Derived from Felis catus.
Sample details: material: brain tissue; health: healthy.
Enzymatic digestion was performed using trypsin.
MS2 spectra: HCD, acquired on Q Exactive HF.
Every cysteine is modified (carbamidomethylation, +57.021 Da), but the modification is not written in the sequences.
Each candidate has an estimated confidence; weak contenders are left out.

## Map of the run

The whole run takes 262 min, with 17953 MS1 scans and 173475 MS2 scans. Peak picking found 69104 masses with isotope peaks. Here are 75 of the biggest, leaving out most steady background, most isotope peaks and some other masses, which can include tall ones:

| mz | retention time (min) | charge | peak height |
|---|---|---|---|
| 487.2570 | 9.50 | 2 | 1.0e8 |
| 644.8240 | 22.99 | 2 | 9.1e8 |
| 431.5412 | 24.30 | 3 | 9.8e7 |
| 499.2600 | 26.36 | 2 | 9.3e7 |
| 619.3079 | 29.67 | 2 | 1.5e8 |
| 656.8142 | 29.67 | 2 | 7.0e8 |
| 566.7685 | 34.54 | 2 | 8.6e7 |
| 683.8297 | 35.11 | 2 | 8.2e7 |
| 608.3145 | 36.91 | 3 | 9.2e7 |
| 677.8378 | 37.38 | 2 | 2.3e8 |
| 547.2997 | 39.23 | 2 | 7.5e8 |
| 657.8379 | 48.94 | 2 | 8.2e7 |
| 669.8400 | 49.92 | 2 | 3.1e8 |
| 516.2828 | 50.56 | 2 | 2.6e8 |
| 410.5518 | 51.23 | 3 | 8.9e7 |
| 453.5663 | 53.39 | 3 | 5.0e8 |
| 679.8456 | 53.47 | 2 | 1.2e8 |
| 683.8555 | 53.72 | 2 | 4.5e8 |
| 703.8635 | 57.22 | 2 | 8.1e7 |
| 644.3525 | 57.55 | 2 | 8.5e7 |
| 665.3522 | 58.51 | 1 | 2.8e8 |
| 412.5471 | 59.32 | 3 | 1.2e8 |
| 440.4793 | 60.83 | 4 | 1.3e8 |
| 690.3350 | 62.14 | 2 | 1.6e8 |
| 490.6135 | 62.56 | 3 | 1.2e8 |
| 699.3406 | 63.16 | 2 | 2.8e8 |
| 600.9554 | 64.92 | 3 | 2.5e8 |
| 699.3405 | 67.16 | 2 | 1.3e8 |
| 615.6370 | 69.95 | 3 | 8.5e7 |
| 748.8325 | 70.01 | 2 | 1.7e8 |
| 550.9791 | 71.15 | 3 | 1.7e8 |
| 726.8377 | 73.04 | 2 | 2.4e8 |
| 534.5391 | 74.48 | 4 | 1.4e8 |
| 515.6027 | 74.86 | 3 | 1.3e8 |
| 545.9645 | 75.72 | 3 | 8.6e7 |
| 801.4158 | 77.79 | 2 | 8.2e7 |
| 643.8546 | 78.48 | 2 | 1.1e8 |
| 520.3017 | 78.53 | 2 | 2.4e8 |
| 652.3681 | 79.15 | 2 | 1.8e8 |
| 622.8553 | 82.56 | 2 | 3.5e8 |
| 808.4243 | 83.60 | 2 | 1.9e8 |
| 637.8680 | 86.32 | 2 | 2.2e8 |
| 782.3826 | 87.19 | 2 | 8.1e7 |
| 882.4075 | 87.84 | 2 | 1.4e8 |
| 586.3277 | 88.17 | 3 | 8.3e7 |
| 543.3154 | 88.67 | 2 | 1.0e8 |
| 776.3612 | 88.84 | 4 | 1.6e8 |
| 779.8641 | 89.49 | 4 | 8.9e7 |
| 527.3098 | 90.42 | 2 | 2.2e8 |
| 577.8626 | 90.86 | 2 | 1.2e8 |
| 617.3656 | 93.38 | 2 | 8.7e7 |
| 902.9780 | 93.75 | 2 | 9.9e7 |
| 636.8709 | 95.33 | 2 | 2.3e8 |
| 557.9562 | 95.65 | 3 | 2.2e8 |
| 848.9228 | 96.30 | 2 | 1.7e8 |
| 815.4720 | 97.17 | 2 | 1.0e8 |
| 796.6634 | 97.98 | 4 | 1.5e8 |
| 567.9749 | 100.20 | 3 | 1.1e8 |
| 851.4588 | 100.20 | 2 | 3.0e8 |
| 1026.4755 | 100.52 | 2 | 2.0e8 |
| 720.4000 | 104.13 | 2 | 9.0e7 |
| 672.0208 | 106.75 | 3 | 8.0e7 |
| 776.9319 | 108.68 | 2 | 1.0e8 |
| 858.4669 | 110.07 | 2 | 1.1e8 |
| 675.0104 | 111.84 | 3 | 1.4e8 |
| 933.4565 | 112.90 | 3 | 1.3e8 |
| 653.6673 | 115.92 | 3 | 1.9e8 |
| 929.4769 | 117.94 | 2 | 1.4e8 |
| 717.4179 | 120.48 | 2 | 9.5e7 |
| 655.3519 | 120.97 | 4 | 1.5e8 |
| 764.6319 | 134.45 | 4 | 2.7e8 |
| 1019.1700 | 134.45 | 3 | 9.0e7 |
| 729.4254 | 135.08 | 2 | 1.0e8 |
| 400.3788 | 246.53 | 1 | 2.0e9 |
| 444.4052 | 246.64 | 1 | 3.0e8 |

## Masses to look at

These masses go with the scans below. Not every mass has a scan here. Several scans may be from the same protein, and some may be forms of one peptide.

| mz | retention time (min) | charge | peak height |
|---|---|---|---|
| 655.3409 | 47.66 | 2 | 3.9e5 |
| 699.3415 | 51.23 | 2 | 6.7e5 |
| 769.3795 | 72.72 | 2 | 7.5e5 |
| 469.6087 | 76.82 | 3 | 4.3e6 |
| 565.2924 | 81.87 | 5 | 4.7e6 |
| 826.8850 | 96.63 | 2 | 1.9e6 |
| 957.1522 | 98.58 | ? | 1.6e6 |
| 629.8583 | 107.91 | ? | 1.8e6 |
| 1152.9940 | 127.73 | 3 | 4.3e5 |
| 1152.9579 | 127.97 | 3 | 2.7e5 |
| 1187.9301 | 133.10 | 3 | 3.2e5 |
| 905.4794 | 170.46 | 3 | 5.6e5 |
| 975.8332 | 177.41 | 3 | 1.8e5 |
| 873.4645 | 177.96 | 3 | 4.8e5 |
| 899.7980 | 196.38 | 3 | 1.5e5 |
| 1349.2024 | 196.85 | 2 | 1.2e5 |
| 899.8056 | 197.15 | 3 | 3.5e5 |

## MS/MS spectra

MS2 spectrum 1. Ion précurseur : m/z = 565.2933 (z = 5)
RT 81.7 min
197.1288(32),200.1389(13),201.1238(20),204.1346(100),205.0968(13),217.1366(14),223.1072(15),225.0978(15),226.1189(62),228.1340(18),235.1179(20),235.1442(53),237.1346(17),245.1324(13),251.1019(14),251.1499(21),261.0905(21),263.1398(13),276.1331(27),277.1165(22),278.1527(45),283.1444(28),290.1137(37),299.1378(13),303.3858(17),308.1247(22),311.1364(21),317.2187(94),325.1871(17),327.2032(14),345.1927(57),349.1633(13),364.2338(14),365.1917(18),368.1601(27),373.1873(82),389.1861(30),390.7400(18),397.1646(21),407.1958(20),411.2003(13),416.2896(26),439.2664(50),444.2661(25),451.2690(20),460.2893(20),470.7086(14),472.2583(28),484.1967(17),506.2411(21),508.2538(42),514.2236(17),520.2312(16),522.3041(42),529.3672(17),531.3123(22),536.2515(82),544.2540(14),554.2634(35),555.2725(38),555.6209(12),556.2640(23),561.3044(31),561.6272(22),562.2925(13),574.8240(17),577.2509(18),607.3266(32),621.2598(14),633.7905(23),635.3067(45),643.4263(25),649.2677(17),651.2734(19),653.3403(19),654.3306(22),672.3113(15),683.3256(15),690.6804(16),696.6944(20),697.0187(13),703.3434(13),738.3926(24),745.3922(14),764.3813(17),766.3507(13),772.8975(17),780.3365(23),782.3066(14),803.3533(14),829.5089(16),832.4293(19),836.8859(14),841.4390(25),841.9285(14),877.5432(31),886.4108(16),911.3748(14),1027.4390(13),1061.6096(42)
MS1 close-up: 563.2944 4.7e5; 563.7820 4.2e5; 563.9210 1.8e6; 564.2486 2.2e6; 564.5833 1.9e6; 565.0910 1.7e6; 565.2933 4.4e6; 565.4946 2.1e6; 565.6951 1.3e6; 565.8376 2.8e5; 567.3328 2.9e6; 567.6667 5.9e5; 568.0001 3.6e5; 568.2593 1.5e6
Candidates, best first:
1. VPAGFYVGSYVHGAMHSPSPHNLVLGK at M+1, probability 99%
Marked peaks: 204.1346 is y2 | 317.2187 is y3 | 416.2896 is y4 | 529.3672 is y5 | 643.4263 is y6 | 390.7400 is y7²⁺ | 439.2664 is y8²⁺ | 1061.6096 is y10 | 531.3123 is y10²⁺ | 574.8240 is y11²⁺ | 772.8975 is y15²⁺ | 841.4390 is y16²⁺ | 696.6944 is y20³⁺ | 197.1288 is b2 | 325.1871 is b4 | 472.2583 is b5 | 635.3067 is b6 | 703.3434 is b14²⁺ | 522.3041 is y10-H2O²⁺ | 764.3813 is y15-NH3²⁺ | 832.4293 is y16-H2O²⁺ | 607.3266 is a6 | 226.1189 is PAG internal | 276.1331 is AGF internal | 290.1137 is GSY-H2O internal | 308.1247 is GSY internal | 327.2032 is NLV internal | 349.1633 is PHN internal | 365.1917 is HNL internal | 368.1601 is GFY internal | 373.1873 is PAGF internal | 397.1646 is HGAM internal | 407.1958 is YVGS internal | 536.2515 is PAGFY internal

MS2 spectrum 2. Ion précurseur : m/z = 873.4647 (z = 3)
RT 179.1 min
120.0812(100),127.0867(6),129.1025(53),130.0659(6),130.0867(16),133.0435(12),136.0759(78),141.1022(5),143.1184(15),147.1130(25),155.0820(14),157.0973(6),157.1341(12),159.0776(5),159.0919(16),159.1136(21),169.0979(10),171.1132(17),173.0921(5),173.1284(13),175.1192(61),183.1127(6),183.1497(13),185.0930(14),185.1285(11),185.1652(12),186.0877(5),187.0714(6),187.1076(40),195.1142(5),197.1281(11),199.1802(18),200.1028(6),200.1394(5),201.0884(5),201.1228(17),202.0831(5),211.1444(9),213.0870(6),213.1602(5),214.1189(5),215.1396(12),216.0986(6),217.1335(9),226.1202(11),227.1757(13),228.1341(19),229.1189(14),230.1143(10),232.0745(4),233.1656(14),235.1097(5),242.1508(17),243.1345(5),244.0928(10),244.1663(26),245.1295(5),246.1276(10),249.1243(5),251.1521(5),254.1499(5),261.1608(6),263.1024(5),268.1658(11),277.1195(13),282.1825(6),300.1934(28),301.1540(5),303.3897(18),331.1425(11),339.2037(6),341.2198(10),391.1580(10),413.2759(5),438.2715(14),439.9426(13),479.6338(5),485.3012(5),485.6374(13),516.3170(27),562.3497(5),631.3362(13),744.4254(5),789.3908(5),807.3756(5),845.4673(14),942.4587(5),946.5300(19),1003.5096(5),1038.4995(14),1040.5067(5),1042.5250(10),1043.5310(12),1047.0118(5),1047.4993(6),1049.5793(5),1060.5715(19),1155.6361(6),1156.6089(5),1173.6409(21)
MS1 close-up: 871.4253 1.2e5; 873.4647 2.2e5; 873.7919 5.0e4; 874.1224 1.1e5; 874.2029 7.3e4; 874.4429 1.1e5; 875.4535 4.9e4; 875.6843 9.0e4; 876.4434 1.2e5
Candidates, best first:
1. SVLLCGIETQACILNTTLDLLDR, probability 99%
Marked peaks: 175.1192 is y1 | 516.3170 is y4 | 631.3362 is y5 | 744.4254 is y6 | 845.4673 is y7 | 946.5300 is y8 | 1060.5715 is y9 | 1173.6409 is y10 | 187.1076 is b2 | 300.1934 is b3 | 413.2759 is b4 | 1043.5310 is y9-NH3 | 1155.6361 is y10-H2O | 1156.6089 is y10-NH3 | 169.0979 is b2-H2O | 282.1825 is b3-H2O | 159.1136 is a2 | 331.1425 is LCG internal | 341.2198 is ILN internal | 133.0435 is immonium C(cam)

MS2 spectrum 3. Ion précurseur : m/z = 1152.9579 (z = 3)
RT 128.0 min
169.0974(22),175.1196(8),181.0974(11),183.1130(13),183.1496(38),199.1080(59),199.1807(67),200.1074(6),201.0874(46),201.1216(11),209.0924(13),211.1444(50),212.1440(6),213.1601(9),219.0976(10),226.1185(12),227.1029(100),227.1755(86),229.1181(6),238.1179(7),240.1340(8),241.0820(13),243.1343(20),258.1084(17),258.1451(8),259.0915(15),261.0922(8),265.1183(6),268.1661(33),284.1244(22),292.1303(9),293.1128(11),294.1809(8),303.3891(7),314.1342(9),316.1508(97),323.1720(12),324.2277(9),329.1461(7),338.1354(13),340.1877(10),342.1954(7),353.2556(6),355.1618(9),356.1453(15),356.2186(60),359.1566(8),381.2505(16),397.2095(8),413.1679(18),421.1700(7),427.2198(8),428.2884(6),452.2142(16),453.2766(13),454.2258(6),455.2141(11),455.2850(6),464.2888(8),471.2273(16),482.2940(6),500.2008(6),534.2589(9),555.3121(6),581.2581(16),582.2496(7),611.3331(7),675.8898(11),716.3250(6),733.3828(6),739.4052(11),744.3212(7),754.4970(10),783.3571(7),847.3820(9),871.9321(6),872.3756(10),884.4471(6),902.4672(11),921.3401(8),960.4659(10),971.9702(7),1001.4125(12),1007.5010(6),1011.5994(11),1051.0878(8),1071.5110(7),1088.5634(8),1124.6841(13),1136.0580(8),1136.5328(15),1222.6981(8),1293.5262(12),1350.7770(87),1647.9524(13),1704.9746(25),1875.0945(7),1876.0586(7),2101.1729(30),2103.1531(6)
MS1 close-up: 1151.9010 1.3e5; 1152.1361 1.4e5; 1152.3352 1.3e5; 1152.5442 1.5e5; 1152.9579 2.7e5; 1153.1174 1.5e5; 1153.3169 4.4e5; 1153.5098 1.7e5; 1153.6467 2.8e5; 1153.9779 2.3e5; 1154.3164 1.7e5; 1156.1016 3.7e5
Candidates, best first:
1. LLEVPAVLTEQYPEGLGPTVPELGAEGLRPLAK, probability 90%
Marked peaks: 428.2884 is y4 | 754.4970 is y7 | 1011.5994 is y10 | 1124.6841 is y11 | 1350.7770 is y13 | 675.8898 is y13²⁺ | 1647.9524 is y16 | 1704.9746 is y17 | 1875.0945 is y19 | 2101.1729 is y21 | 1051.0878 is y21²⁺ | 227.1755 is b2 | 356.2186 is b3 | 455.2850 is b4 | 201.1216 is y2-NH3 | 199.1807 is a2 | 258.1084 is GAE internal | 268.1661 is VPA internal | 284.1244 is PEG internal | 340.1877 is PEL internal | 359.1566 is TEQ internal | 381.2505 is PAVL internal | 397.2095 is EVPA internal | 421.1700 is EQY internal | 427.2198 is TVPE internal

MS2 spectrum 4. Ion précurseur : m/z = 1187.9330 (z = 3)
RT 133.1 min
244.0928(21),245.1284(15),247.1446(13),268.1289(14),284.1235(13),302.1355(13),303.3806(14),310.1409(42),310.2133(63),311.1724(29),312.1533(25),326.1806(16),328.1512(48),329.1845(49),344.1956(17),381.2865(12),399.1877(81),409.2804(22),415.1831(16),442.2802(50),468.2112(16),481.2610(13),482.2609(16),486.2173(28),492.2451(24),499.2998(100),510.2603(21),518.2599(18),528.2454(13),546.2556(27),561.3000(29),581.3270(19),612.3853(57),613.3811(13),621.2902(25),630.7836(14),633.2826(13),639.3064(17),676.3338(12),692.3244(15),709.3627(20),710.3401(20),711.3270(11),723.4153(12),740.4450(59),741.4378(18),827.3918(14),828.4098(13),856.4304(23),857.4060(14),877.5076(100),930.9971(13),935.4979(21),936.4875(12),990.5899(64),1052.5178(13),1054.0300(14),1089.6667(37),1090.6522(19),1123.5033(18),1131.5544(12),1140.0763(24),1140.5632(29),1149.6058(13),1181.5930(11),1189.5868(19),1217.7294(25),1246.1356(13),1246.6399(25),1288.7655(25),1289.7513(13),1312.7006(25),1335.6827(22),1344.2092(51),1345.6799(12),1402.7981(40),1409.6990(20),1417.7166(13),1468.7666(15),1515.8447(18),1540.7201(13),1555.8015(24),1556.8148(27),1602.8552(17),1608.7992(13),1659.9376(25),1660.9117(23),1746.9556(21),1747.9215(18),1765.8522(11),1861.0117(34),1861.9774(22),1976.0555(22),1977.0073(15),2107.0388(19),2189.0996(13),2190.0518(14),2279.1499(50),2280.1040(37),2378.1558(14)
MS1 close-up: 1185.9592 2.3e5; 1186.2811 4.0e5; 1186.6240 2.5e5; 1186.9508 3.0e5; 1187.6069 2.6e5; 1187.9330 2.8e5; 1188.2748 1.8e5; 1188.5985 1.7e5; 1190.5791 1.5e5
Candidates, best first:
1. QLSPTEAFPVLVGDMDNSGSLNAQVIHQLGPGLR at M+1, probability 25%
2. Q[Deamidated]LSPTEAFPVLVGDMDNSGSLNAQVIHQLGPGLR, probability 10%
Marked peaks (top candidate): 442.2802 is y4 | 499.2998 is y5 | 612.3853 is y6 | 740.4450 is y7 | 877.5076 is y8 | 990.5899 is y9 | 1089.6667 is y10 | 1217.7294 is y11 | 1288.7655 is y12 | 1402.7981 is y13 | 1659.9376 is y16 | 1746.9556 is y17 | 1861.0117 is y18 | 930.9971 is y18²⁺ | 1976.0555 is y19 | 2107.0388 is y20 | 1054.0300 is y20²⁺ | 2279.1499 is y22 | 1140.0763 is y22²⁺ | 2378.1558 is y23 | 1189.5868 is y23²⁺ | 1246.1356 is y24²⁺ | 1344.2092 is y26²⁺ | 1417.7166 is y27²⁺ | 329.1845 is b3 | 1608.7992 is b31²⁺ | 723.4153 is y7-NH3 | 1131.5544 is y22-NH3²⁺ | 1335.6827 is y26-NH3²⁺ | 311.1724 is b3-H2O | 312.1533 is b3-NH3 | 510.2603 is b5-NH3 | 639.3064 is b6-NH3 | 709.3627 is b7-H2O | 710.3401 is b7-NH3 | 856.4304 is b8-H2O | 857.4060 is b8-NH3 | 1181.5930 is prec-H2O³⁺ | 245.1284 is FP internal | 284.1235 is TEA-H2O internal | 302.1355 is TEA internal | 310.1409 is PTE-H2O internal | 310.2133 is PVL internal | 328.1512 is PTE internal | 344.1956 is FPV internal | 399.1877 is PTEA internal | 409.2804 is PVLV internal | 415.1831 is SPTE internal | 546.2556 is PTEAF internal | 1246.6399 is y24²⁺ 13C

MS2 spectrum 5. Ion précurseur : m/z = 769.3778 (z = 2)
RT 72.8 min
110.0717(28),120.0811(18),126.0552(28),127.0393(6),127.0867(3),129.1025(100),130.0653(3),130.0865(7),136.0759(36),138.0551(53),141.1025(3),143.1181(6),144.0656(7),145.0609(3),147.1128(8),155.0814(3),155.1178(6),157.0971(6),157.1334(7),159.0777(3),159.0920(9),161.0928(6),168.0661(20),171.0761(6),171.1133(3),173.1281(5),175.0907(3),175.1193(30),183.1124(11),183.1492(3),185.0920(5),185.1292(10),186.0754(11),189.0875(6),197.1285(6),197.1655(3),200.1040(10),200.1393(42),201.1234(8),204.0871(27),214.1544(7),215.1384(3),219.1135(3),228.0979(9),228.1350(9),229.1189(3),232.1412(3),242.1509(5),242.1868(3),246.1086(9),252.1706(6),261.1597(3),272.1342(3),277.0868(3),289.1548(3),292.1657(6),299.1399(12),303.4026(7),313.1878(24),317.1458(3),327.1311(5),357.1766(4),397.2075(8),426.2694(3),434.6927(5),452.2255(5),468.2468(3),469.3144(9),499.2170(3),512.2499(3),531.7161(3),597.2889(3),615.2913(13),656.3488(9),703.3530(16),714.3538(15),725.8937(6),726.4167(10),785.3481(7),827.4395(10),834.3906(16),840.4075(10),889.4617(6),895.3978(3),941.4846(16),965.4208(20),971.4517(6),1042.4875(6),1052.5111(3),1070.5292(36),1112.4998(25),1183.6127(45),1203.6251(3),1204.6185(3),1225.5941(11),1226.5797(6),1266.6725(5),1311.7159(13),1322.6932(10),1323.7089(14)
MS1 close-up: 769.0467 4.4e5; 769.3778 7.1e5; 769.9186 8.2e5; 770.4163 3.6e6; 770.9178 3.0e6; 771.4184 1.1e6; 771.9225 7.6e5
Candidates, best first:
1. LAQLFMMSQQQGR, probability 99%
Marked peaks: 175.1193 is y1 | 232.1412 is y2 | 703.3530 is y6 | 834.3906 is y7 | 1112.4998 is y9 | 1225.5941 is y10 | 185.1292 is b2 | 313.1878 is b3 | 426.2694 is b4 | 157.1334 is a2 | 120.0811 is immonium F

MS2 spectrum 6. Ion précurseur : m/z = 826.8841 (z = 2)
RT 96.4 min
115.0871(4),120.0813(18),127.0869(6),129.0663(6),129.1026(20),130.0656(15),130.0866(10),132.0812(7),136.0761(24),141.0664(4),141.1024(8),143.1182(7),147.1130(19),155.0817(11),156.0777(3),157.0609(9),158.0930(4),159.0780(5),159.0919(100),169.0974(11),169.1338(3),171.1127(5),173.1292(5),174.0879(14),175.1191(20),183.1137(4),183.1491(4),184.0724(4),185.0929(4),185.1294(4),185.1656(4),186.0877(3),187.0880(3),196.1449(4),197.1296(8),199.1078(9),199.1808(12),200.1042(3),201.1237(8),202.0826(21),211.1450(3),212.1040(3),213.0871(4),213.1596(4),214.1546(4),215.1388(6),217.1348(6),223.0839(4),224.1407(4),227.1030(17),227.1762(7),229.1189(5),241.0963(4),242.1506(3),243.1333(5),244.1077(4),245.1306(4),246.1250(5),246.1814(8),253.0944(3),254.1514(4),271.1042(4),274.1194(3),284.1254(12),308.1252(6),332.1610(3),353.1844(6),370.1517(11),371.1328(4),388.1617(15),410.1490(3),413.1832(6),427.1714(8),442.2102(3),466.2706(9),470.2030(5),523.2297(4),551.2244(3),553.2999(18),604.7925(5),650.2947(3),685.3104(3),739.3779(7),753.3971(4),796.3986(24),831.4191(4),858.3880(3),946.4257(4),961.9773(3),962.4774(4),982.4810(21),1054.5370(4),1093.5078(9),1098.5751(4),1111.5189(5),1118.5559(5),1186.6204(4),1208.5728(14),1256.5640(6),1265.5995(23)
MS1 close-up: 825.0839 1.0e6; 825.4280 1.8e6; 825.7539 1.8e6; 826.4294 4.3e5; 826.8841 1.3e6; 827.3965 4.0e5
Candidates, best first:
1. NSWGPEWGWSGYVK, probability 99%
Marked peaks: 147.1130 is y1 | 246.1814 is y2 | 466.2706 is y4 | 553.2999 is y5 | 739.3779 is y6 | 796.3986 is y7 | 982.4810 is y8 | 1111.5189 is y9 | 1208.5728 is y10 | 604.7925 is y10²⁺ | 1265.5995 is y11 | 202.0826 is b2 | 388.1617 is b3 | 129.1026 is y1-H2O | 130.0866 is y1-NH3 | 1093.5078 is y9-H2O | 184.0724 is b2-H2O | 370.1517 is b3-H2O | 371.1328 is b3-NH3 | 427.1714 is b4-H2O | 174.0879 is a2 | 127.0869 is GP-CO internal | 155.0817 is GP internal | 199.1078 is PE-CO internal | 227.1030 is PE internal | 244.1077 is WG internal | 246.1250 is SW-CO internal | 274.1194 is SW internal | 284.1254 is GPE internal | 308.1252 is SGY internal | 413.1832 is PEW internal | 470.2030 is WGPE internal | 136.0761 is immonium Y | 159.0919 is immonium W

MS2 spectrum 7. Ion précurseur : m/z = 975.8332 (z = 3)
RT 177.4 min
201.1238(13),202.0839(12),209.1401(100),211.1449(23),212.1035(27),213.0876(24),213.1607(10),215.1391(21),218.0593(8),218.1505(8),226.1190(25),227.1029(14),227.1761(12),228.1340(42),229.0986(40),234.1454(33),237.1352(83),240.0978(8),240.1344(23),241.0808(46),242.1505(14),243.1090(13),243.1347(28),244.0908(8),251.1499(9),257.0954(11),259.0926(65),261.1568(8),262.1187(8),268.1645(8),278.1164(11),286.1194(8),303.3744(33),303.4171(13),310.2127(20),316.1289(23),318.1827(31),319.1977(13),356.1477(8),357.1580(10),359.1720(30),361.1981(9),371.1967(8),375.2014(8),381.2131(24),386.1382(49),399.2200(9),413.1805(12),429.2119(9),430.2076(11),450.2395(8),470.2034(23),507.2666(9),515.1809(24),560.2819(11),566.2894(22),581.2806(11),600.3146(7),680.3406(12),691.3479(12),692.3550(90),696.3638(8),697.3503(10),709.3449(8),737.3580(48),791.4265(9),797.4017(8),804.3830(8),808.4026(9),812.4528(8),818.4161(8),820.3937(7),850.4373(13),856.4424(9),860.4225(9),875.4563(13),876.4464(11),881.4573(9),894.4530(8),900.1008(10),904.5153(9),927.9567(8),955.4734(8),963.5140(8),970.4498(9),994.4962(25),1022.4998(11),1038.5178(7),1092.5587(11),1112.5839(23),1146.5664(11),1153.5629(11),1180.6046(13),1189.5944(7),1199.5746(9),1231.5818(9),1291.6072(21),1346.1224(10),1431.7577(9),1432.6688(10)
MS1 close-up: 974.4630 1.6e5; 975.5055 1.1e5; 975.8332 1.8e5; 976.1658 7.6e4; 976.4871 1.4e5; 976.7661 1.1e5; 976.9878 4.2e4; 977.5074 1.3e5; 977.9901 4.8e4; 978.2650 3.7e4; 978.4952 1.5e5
Candidates, best first:
1. INFDDSKDGLSVWELIELIGNGQFSK at M+1, probability 90%
Marked peaks: 234.1454 is y2 | 381.2131 is y3 | 566.2894 is y5 | 680.3406 is y6 | 737.3580 is y7 | 850.4373 is y8 | 963.5140 is y9 | 1092.5587 is y10 | 228.1340 is b2 | 375.2014 is b3 | 820.3937 is b7 | 1291.6072 is b12 | 860.4225 is b15²⁺

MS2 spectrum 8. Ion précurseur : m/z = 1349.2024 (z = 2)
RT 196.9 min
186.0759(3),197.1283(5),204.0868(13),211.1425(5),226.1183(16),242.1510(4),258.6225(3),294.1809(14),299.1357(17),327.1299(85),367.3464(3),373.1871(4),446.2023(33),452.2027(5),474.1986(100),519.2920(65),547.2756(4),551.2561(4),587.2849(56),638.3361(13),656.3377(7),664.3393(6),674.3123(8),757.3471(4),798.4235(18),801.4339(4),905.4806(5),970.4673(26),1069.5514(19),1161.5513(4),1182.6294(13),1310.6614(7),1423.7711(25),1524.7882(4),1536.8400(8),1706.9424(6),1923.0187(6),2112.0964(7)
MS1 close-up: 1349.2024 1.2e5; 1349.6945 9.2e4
Candidates, best first:
1. [Gln->pyro-Glu]-QSGAFLSTSEGLILQLVGDAAHPQFK, probability 99%
Marked peaks: 294.1809 is y2 | 519.2920 is y4 | 798.4235 is y7 | 970.4673 is y9 | 1069.5514 is y10 | 1182.6294 is y11 | 1310.6614 is y12 | 1423.7711 is y13 | 1536.8400 is y14 | 1706.9424 is y16 | 1923.0187 is y18 | 327.1299 is b4 | 474.1986 is b5 | 587.2849 is b6 | 674.3123 is b7 | 1161.5513 is b12 | 757.3471 is b8-H2O | 299.1357 is a4 | 446.2023 is a5 | 226.1183 is PQ internal | 242.1510 is LQ internal | 373.1871 is PQF internal

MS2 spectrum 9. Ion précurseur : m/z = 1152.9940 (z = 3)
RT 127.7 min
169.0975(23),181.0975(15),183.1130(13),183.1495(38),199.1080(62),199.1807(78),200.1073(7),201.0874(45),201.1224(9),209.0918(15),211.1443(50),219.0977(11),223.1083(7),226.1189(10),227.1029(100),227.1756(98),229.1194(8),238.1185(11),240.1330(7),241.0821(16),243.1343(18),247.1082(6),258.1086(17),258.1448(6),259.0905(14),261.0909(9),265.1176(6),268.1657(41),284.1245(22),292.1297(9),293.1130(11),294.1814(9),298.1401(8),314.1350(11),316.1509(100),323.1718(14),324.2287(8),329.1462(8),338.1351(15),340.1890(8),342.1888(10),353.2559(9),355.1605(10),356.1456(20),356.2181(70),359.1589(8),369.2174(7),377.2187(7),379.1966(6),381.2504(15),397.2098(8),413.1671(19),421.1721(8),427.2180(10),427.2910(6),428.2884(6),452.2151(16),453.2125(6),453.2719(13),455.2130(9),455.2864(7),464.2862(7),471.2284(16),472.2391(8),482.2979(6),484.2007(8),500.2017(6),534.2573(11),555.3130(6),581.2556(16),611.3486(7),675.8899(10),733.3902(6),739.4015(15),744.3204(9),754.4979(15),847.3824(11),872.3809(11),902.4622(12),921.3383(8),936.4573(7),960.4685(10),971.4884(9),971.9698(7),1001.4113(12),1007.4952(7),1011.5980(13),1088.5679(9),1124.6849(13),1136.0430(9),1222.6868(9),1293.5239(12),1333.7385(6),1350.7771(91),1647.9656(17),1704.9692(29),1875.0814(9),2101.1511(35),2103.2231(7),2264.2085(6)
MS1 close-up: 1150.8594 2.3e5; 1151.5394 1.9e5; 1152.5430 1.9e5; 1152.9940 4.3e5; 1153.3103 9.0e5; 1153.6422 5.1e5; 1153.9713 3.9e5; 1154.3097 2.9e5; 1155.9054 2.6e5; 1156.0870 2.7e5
The same precursor as scan 3 and at about the same time. Recurring here: scan 3's y10, y11, y13, y13²⁺, y16, y17, y19 and y21.
Candidates, best first:
1. LLEVPAVLTEQYPEGLGPTVPELGAEGLRPLAK, probability 90%
Marked peaks: 428.2884 is y4 | 754.4979 is y7 | 1011.5980 is y10 | 1124.6849 is y11 | 1350.7771 is y13 | 675.8899 is y13²⁺ | 1647.9656 is y16 | 1704.9692 is y17 | 1875.0814 is y19 | 2101.1511 is y21 | 2264.2085 is y22 | 227.1756 is b2 | 356.2181 is b3 | 455.2864 is b4 | 201.1224 is y2-NH3 | 1333.7385 is y13-NH3 | 199.1807 is a2 | 427.2910 is a4 | 258.1086 is GAE internal | 268.1657 is VPA internal | 284.1245 is PEG internal | 340.1890 is PEL internal | 359.1589 is TEQ internal | 381.2504 is PAVL internal | 397.2098 is EVPA internal | 421.1721 is EQY internal | 427.2180 is TVPE internal | 472.2391 is LTEQ internal | 482.2979 is PAVLT internal

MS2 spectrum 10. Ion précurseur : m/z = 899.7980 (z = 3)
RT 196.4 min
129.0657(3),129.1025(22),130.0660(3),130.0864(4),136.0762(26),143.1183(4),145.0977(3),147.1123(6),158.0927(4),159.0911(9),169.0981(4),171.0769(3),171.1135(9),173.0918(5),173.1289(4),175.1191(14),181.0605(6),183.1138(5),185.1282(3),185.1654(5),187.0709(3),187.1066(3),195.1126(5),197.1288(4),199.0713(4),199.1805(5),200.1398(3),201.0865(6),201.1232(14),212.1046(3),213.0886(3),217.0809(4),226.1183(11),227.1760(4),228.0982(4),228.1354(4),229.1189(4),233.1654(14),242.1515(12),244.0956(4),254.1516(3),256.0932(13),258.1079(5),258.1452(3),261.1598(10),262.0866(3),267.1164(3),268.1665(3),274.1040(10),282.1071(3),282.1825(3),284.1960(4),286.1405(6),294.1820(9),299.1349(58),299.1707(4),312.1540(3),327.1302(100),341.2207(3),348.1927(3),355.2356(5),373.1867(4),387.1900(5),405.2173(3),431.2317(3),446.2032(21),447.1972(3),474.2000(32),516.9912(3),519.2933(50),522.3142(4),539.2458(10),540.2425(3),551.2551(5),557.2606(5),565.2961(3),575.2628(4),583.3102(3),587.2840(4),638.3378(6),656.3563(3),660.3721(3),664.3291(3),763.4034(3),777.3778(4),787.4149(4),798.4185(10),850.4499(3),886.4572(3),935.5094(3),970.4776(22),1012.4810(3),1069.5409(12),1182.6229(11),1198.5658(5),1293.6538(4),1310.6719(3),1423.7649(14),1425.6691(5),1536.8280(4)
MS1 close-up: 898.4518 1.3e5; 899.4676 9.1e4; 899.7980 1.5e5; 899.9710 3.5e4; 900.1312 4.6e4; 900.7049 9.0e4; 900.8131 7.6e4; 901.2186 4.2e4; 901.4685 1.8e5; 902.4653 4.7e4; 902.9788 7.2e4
The same neutral mass as scan 8, in a different charge state and at about the same time. Shared peaks include scan 8's y4, y7, y9, y10, y11, y12, y13 and y14.
Candidates, best first:
1. [Gln->pyro-Glu]-QSGAFLSTSEGLILQLVGDAAHPQFK, probability 99%
Marked peaks: 147.1123 is y1 | 294.1820 is y2 | 519.2933 is y4 | 656.3563 is y5 | 798.4185 is y7 | 970.4776 is y9 | 1069.5409 is y10 | 1182.6229 is y11 | 1310.6719 is y12 | 1423.7649 is y13 | 1536.8280 is y14 | 199.0713 is b2 | 256.0932 is b3 | 327.1302 is b4 | 474.2000 is b5 | 587.2840 is b6 | 129.1025 is y1-H2O | 130.0864 is y1-NH3 | 405.2173 is y3-NH3 | 583.3102 is y11-NH3²⁺ | 1293.6538 is y12-NH3 | 181.0605 is b2-H2O | 171.0769 is a2 | 228.0982 is a3 | 299.1349 is a4 | 446.2032 is a5 | 129.0657 is GA internal | 143.1183 is GL-CO internal | 171.1135 is GL internal | 173.1289 is LS-CO internal | 183.1138 is LS-H2O internal | 187.0709 is EG internal | 199.1805 is LI-CO internal | 201.1232 is LS internal | 217.0809 is SE internal | 226.1183 is PQ internal | 227.1760 is LI internal | 233.1654 is FL-CO internal | 242.1515 is LQ internal | 258.1079 is DAA internal | 261.1598 is FL internal | 274.1040 is SEG internal | 284.1960 is GLI internal | 341.2207 is QLV internal | 348.1927 is FLS internal | 355.2356 is ILQ internal | 373.1867 is PQF internal | 387.1900 is SEGL internal

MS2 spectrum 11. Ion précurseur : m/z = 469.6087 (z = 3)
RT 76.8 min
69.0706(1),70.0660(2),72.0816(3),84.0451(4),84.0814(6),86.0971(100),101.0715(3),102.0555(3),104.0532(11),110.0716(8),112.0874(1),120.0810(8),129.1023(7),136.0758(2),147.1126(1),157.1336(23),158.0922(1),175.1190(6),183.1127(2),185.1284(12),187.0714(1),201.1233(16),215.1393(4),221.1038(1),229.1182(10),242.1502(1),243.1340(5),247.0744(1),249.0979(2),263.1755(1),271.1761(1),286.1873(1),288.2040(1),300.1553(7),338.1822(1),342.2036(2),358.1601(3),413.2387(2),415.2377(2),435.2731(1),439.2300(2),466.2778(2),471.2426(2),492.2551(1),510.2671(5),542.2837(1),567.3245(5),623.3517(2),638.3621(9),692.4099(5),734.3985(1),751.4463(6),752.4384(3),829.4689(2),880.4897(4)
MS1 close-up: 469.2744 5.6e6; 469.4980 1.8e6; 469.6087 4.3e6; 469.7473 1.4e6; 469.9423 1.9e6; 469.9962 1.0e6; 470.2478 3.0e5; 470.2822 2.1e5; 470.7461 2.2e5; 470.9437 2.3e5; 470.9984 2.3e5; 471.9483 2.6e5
Candidates, best first:
1. LALDIEIATYRK at M+1, probability 90%
Marked peaks: 147.1126 is y1 | 466.2778 is y3 | 567.3245 is y4 | 638.3621 is y5 | 751.4463 is y6 | 880.4897 is y7 | 185.1284 is b2 | 413.2387 is b4 | 129.1023 is y1-H2O | 286.1873 is y2-NH3 | 157.1336 is a2 | 201.1233 is LD-CO internal | 215.1393 is IE-CO internal | 229.1182 is LD internal | 243.1340 is IE internal | 300.1553 is ALD internal | 342.2036 is LDI internal | 358.1601 is DIE internal | 471.2426 is LDIE internal | 492.2551 is ATYR internal | 84.0451 is immonium E-H2O | 84.0814 is immonium K-NH3 | 86.0971 is immonium L/I | 102.0555 is immonium E | 112.0874 is immonium R-NH3 | 136.0758 is immonium Y

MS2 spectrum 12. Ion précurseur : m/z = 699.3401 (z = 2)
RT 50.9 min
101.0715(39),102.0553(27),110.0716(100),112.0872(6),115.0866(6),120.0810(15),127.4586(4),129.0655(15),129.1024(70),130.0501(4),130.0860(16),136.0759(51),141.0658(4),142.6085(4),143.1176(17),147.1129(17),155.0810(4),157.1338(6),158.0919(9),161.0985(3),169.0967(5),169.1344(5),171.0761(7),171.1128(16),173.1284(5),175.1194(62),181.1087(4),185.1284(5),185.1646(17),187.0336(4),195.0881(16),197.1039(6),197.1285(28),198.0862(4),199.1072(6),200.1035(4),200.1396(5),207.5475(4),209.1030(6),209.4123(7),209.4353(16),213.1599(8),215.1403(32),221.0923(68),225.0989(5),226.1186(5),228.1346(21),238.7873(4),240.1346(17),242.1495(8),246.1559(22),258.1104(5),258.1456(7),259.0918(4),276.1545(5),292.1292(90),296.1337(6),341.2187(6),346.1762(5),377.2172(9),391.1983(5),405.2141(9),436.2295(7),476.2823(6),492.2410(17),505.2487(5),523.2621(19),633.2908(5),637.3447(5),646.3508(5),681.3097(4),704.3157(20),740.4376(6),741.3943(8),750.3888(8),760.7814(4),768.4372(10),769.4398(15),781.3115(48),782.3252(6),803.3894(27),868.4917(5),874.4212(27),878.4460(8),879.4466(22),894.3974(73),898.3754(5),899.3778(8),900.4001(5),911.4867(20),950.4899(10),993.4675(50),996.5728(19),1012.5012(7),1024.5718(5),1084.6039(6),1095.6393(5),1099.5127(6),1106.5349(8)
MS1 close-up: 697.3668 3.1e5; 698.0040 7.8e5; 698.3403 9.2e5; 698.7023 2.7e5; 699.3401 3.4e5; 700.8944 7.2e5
Candidates, best first:
1. YGALVICETSER, probability 99%
Marked peaks: 175.1194 is y1 | 391.1983 is y3 | 492.2410 is y4 | 781.3115 is y6 | 894.3974 is y7 | 993.4675 is y8 | 221.0923 is b2 | 292.1292 is b3 | 405.2141 is b4 | 158.0919 is y1-NH3 | 377.2172 is a4 | 242.1495 is GAL internal | 341.2187 is GALV internal | 102.0553 is immonium E | 112.0872 is immonium R-NH3 | 136.0759 is immonium Y
Likely co-fragmented peptide: ELEEKDGDVQAGANLSFNR/3 at m/z 698.01, with 436.2295 is y3 | 523.2621 is y4 | 750.3888 is y6 | 878.4460 is y8

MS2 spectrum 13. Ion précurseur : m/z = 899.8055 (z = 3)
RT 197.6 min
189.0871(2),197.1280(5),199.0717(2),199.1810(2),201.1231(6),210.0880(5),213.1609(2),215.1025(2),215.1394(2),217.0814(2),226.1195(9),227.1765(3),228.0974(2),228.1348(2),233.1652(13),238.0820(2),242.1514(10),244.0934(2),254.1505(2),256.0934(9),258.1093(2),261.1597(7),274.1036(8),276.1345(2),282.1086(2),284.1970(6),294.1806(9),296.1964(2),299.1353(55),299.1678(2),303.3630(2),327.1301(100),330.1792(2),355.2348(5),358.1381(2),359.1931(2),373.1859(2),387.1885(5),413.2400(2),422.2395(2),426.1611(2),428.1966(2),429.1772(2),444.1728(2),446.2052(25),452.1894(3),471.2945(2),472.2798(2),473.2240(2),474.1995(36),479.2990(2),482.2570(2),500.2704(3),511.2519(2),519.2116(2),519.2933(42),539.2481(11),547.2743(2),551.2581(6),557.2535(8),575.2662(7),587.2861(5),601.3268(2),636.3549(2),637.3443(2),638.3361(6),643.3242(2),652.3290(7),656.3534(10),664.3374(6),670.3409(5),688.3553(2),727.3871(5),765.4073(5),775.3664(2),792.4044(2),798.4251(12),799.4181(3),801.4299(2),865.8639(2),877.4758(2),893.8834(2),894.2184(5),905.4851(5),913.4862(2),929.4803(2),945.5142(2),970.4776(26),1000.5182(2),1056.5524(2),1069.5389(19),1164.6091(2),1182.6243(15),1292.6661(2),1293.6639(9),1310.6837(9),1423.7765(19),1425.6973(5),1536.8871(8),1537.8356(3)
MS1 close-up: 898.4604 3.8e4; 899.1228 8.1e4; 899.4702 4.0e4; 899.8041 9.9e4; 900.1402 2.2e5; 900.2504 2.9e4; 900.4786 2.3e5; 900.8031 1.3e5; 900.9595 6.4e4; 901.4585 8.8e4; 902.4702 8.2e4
The same neutral mass as scan 8, at another charge. The peaks in common include that scan's y2, y4, y7, y9, y10, y11, y12 and y13.
Candidates, best first:
1. [Gln->pyro-Glu]-QSGAFLSTSEGLILQLVGDAAHPQFK, probability 99%
Marked peaks: 294.1806 is y2 | 422.2395 is y3 | 519.2933 is y4 | 656.3534 is y5 | 727.3871 is y6 | 798.4251 is y7 | 970.4776 is y9 | 1069.5389 is y10 | 1182.6243 is y11 | 1310.6837 is y12 | 1423.7765 is y13 | 1293.6639 is y25²⁺ | 199.0717 is b2 | 256.0934 is b3 | 327.1301 is b4 | 474.1995 is b5 | 587.2861 is b6 | 775.3664 is b8 | 1164.6091 is y11-H2O | 1292.6661 is y12-H2O | 238.0820 is b3-H2O | 228.0974 is a3 | 299.1353 is a4 | 446.2052 is a5 | 189.0871 is ST internal | 199.1810 is LI-CO internal | 201.1231 is LS internal | 213.1609 is LV internal | 217.0814 is SE internal | 226.1195 is PQ internal | 227.1765 is LI internal | 233.1652 is FL-CO internal | 242.1514 is LQ internal | 244.0934 is GDA internal | 258.1093 is DAA internal | 261.1597 is FL internal | 274.1036 is SEG internal | 276.1345 is QF internal | 284.1970 is GLI internal | 355.2348 is ILQ internal | 373.1859 is PQF internal | 387.1885 is SEGL internal | 413.2400 is EGLI internal

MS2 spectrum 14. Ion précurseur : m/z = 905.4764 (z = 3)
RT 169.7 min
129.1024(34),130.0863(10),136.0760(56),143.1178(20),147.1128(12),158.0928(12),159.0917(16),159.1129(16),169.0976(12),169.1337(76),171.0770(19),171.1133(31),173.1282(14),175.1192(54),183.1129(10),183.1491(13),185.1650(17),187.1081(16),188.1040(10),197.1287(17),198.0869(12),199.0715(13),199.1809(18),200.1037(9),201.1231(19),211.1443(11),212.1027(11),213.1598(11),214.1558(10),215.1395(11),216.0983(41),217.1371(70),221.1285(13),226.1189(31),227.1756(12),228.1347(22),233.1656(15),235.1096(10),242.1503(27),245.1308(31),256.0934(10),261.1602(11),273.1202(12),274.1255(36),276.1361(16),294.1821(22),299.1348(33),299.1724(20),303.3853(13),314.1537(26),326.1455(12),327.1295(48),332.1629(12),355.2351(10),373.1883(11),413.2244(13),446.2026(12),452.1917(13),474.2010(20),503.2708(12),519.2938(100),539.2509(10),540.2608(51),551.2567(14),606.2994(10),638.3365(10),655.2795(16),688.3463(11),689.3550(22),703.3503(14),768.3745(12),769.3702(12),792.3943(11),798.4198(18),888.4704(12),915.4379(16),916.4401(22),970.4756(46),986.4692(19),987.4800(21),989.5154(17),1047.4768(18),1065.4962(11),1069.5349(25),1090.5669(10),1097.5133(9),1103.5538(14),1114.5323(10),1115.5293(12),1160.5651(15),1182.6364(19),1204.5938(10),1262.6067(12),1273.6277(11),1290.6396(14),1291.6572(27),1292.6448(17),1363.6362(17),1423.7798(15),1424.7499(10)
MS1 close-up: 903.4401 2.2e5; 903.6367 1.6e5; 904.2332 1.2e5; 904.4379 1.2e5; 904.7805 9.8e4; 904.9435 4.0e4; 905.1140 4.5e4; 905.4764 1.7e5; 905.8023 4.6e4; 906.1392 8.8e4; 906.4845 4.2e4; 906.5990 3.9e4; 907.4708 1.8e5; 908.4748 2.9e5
Compared with scan 13, the neutral mass is about 17.01 Da heavier. Shared peaks include scan 13's y2, y4, y7, y9, y10, y11 and y13. Shifted by that mass: that scan's b8 to 792.3943.
Candidates, best first:
1. QSGAFLSTSEGLILQLVGDAAHPQFK, probability 90%
Marked peaks: 147.1128 is y1 | 294.1821 is y2 | 519.2938 is y4 | 798.4198 is y7 | 970.4756 is y9 | 1069.5349 is y10 | 1182.6364 is y11 | 1423.7798 is y13 | 216.0983 is b2 | 273.1202 is b3 | 792.3943 is b8 | 1065.4962 is b11 | 1291.6572 is b13 | 129.1024 is y1-H2O | 130.0863 is y1-NH3 | 198.0869 is b2-H2O | 199.0715 is b2-NH3 | 256.0934 is b3-NH3 | 326.1455 is b4-H2O | 327.1295 is b4-NH3 | 474.2010 is b5-NH3 | 1047.4768 is b11-H2O | 1160.5651 is b12-H2O | 1273.6277 is b13-H2O | 188.1040 is a2 | 276.1361 is GAF internal | 355.2351 is ILQ internal | 373.1883 is PQF internal

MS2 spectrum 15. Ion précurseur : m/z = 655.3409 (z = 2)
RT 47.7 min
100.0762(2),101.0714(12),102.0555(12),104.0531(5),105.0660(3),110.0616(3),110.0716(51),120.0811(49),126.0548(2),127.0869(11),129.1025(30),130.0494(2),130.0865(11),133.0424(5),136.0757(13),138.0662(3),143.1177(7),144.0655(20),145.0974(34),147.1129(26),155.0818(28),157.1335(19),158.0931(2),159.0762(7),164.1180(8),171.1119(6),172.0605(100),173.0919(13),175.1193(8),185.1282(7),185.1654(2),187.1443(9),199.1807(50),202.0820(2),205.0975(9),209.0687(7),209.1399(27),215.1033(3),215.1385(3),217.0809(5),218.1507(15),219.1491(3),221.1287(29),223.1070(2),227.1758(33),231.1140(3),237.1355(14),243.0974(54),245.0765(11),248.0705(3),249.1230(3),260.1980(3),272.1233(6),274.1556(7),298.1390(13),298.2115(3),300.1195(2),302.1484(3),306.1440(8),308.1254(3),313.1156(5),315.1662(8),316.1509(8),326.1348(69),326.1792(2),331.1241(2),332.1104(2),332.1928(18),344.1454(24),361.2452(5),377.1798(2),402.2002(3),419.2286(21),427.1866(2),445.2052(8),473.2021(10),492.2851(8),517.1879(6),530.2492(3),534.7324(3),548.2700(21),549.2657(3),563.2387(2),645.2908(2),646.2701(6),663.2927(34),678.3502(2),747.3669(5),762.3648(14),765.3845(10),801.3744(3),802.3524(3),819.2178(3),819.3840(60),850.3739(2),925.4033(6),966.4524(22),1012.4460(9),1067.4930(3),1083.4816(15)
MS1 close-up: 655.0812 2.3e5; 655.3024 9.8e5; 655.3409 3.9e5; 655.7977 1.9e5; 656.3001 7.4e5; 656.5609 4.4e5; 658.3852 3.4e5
Candidates, best first:
1. LLASCSADMTIK, probability 90%
Marked peaks: 147.1129 is y1 | 260.1980 is y2 | 361.2452 is y3 | 492.2851 is y4 | 678.3502 is y6 | 765.3845 is y7 | 1012.4460 is y9 | 1083.4816 is y10 | 227.1758 is b2 | 298.2115 is b3 | 129.1025 is y1-H2O | 130.0865 is y1-NH3 | 747.3669 is y7-H2O | 199.1807 is a2 | 104.0531 is immonium M | 133.0424 is immonium C(cam)

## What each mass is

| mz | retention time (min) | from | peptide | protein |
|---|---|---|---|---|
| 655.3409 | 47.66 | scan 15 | LLASCSADMTIK | PAFAH1B1 |
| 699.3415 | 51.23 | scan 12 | YGALVICETSER | TSFM |
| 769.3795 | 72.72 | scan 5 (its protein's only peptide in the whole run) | LAQLFMMSQQQGR | KIAA1549 like (A0ABI7YYQ7) (rests on one peptide) |
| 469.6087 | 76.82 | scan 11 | LALDIEIATYRK at M+1 | GFAP |
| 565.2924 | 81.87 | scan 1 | VPAGFYVGSYVHGAMHSPSPHNLVLGK at M+1 | TSFM |
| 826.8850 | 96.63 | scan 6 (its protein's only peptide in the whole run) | NSWGPEWGWSGYVK | Cathepsin L1 (A0ABI7WP54) (rests on one peptide) |
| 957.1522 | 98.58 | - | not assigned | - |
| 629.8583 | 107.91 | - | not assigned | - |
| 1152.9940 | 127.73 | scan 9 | LLEVPAVLTEQYPEGLGPTVPELGAEGLRPLAK | Isochorismatase domain containing 2 (A0ABI7ZZQ1) |
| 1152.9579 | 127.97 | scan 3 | LLEVPAVLTEQYPEGLGPTVPELGAEGLRPLAK | Isochorismatase domain containing 2 (A0ABI7ZZQ1) |
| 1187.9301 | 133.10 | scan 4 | QLSPTEAFPVLVGDMDNSGSLNAQVIHQLGPGLR at M+1 (only a guess) | TOMM40, if the peptide is right |
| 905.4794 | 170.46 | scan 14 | QSGAFLSTSEGLILQLVGDAAHPQFK | Isochorismatase domain containing 2 (A0ABI7ZZQ1) |
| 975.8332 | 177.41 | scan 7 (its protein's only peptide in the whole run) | INFDDSKDGLSVWELIELIGNGQFSK at M+1 | SWAP70 (rests on one peptide) |
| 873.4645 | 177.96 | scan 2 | SVLLCGIETQACILNTTLDLLDR | Isochorismatase domain containing 2 (A0ABI7ZZQ1) |
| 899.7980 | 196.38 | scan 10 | [Gln->pyro-Glu]-QSGAFLSTSEGLILQLVGDAAHPQFK | Isochorismatase domain containing 2 (A0ABI7ZZQ1) |
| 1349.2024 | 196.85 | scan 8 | [Gln->pyro-Glu]-QSGAFLSTSEGLILQLVGDAAHPQFK | Isochorismatase domain containing 2 (A0ABI7ZZQ1) |
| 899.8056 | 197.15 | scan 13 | [Gln->pyro-Glu]-QSGAFLSTSEGLILQLVGDAAHPQFK | Isochorismatase domain containing 2 (A0ABI7ZZQ1) |

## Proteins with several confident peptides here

- Scans 1 and 12: 2 peptides of Elongation factor Ts, mitochondrial (TSFM, A0ABI7X906). These scans cover residues 247-285 of its 365 residues.
- Scans 2, 3, 8, 9, 10, 13 and 14: 3 peptides of Isochorismatase domain containing 2 (A0ABI7ZZQ1). These scans cover residues 49-81, 102-124 and 152-177 of its 441 residues.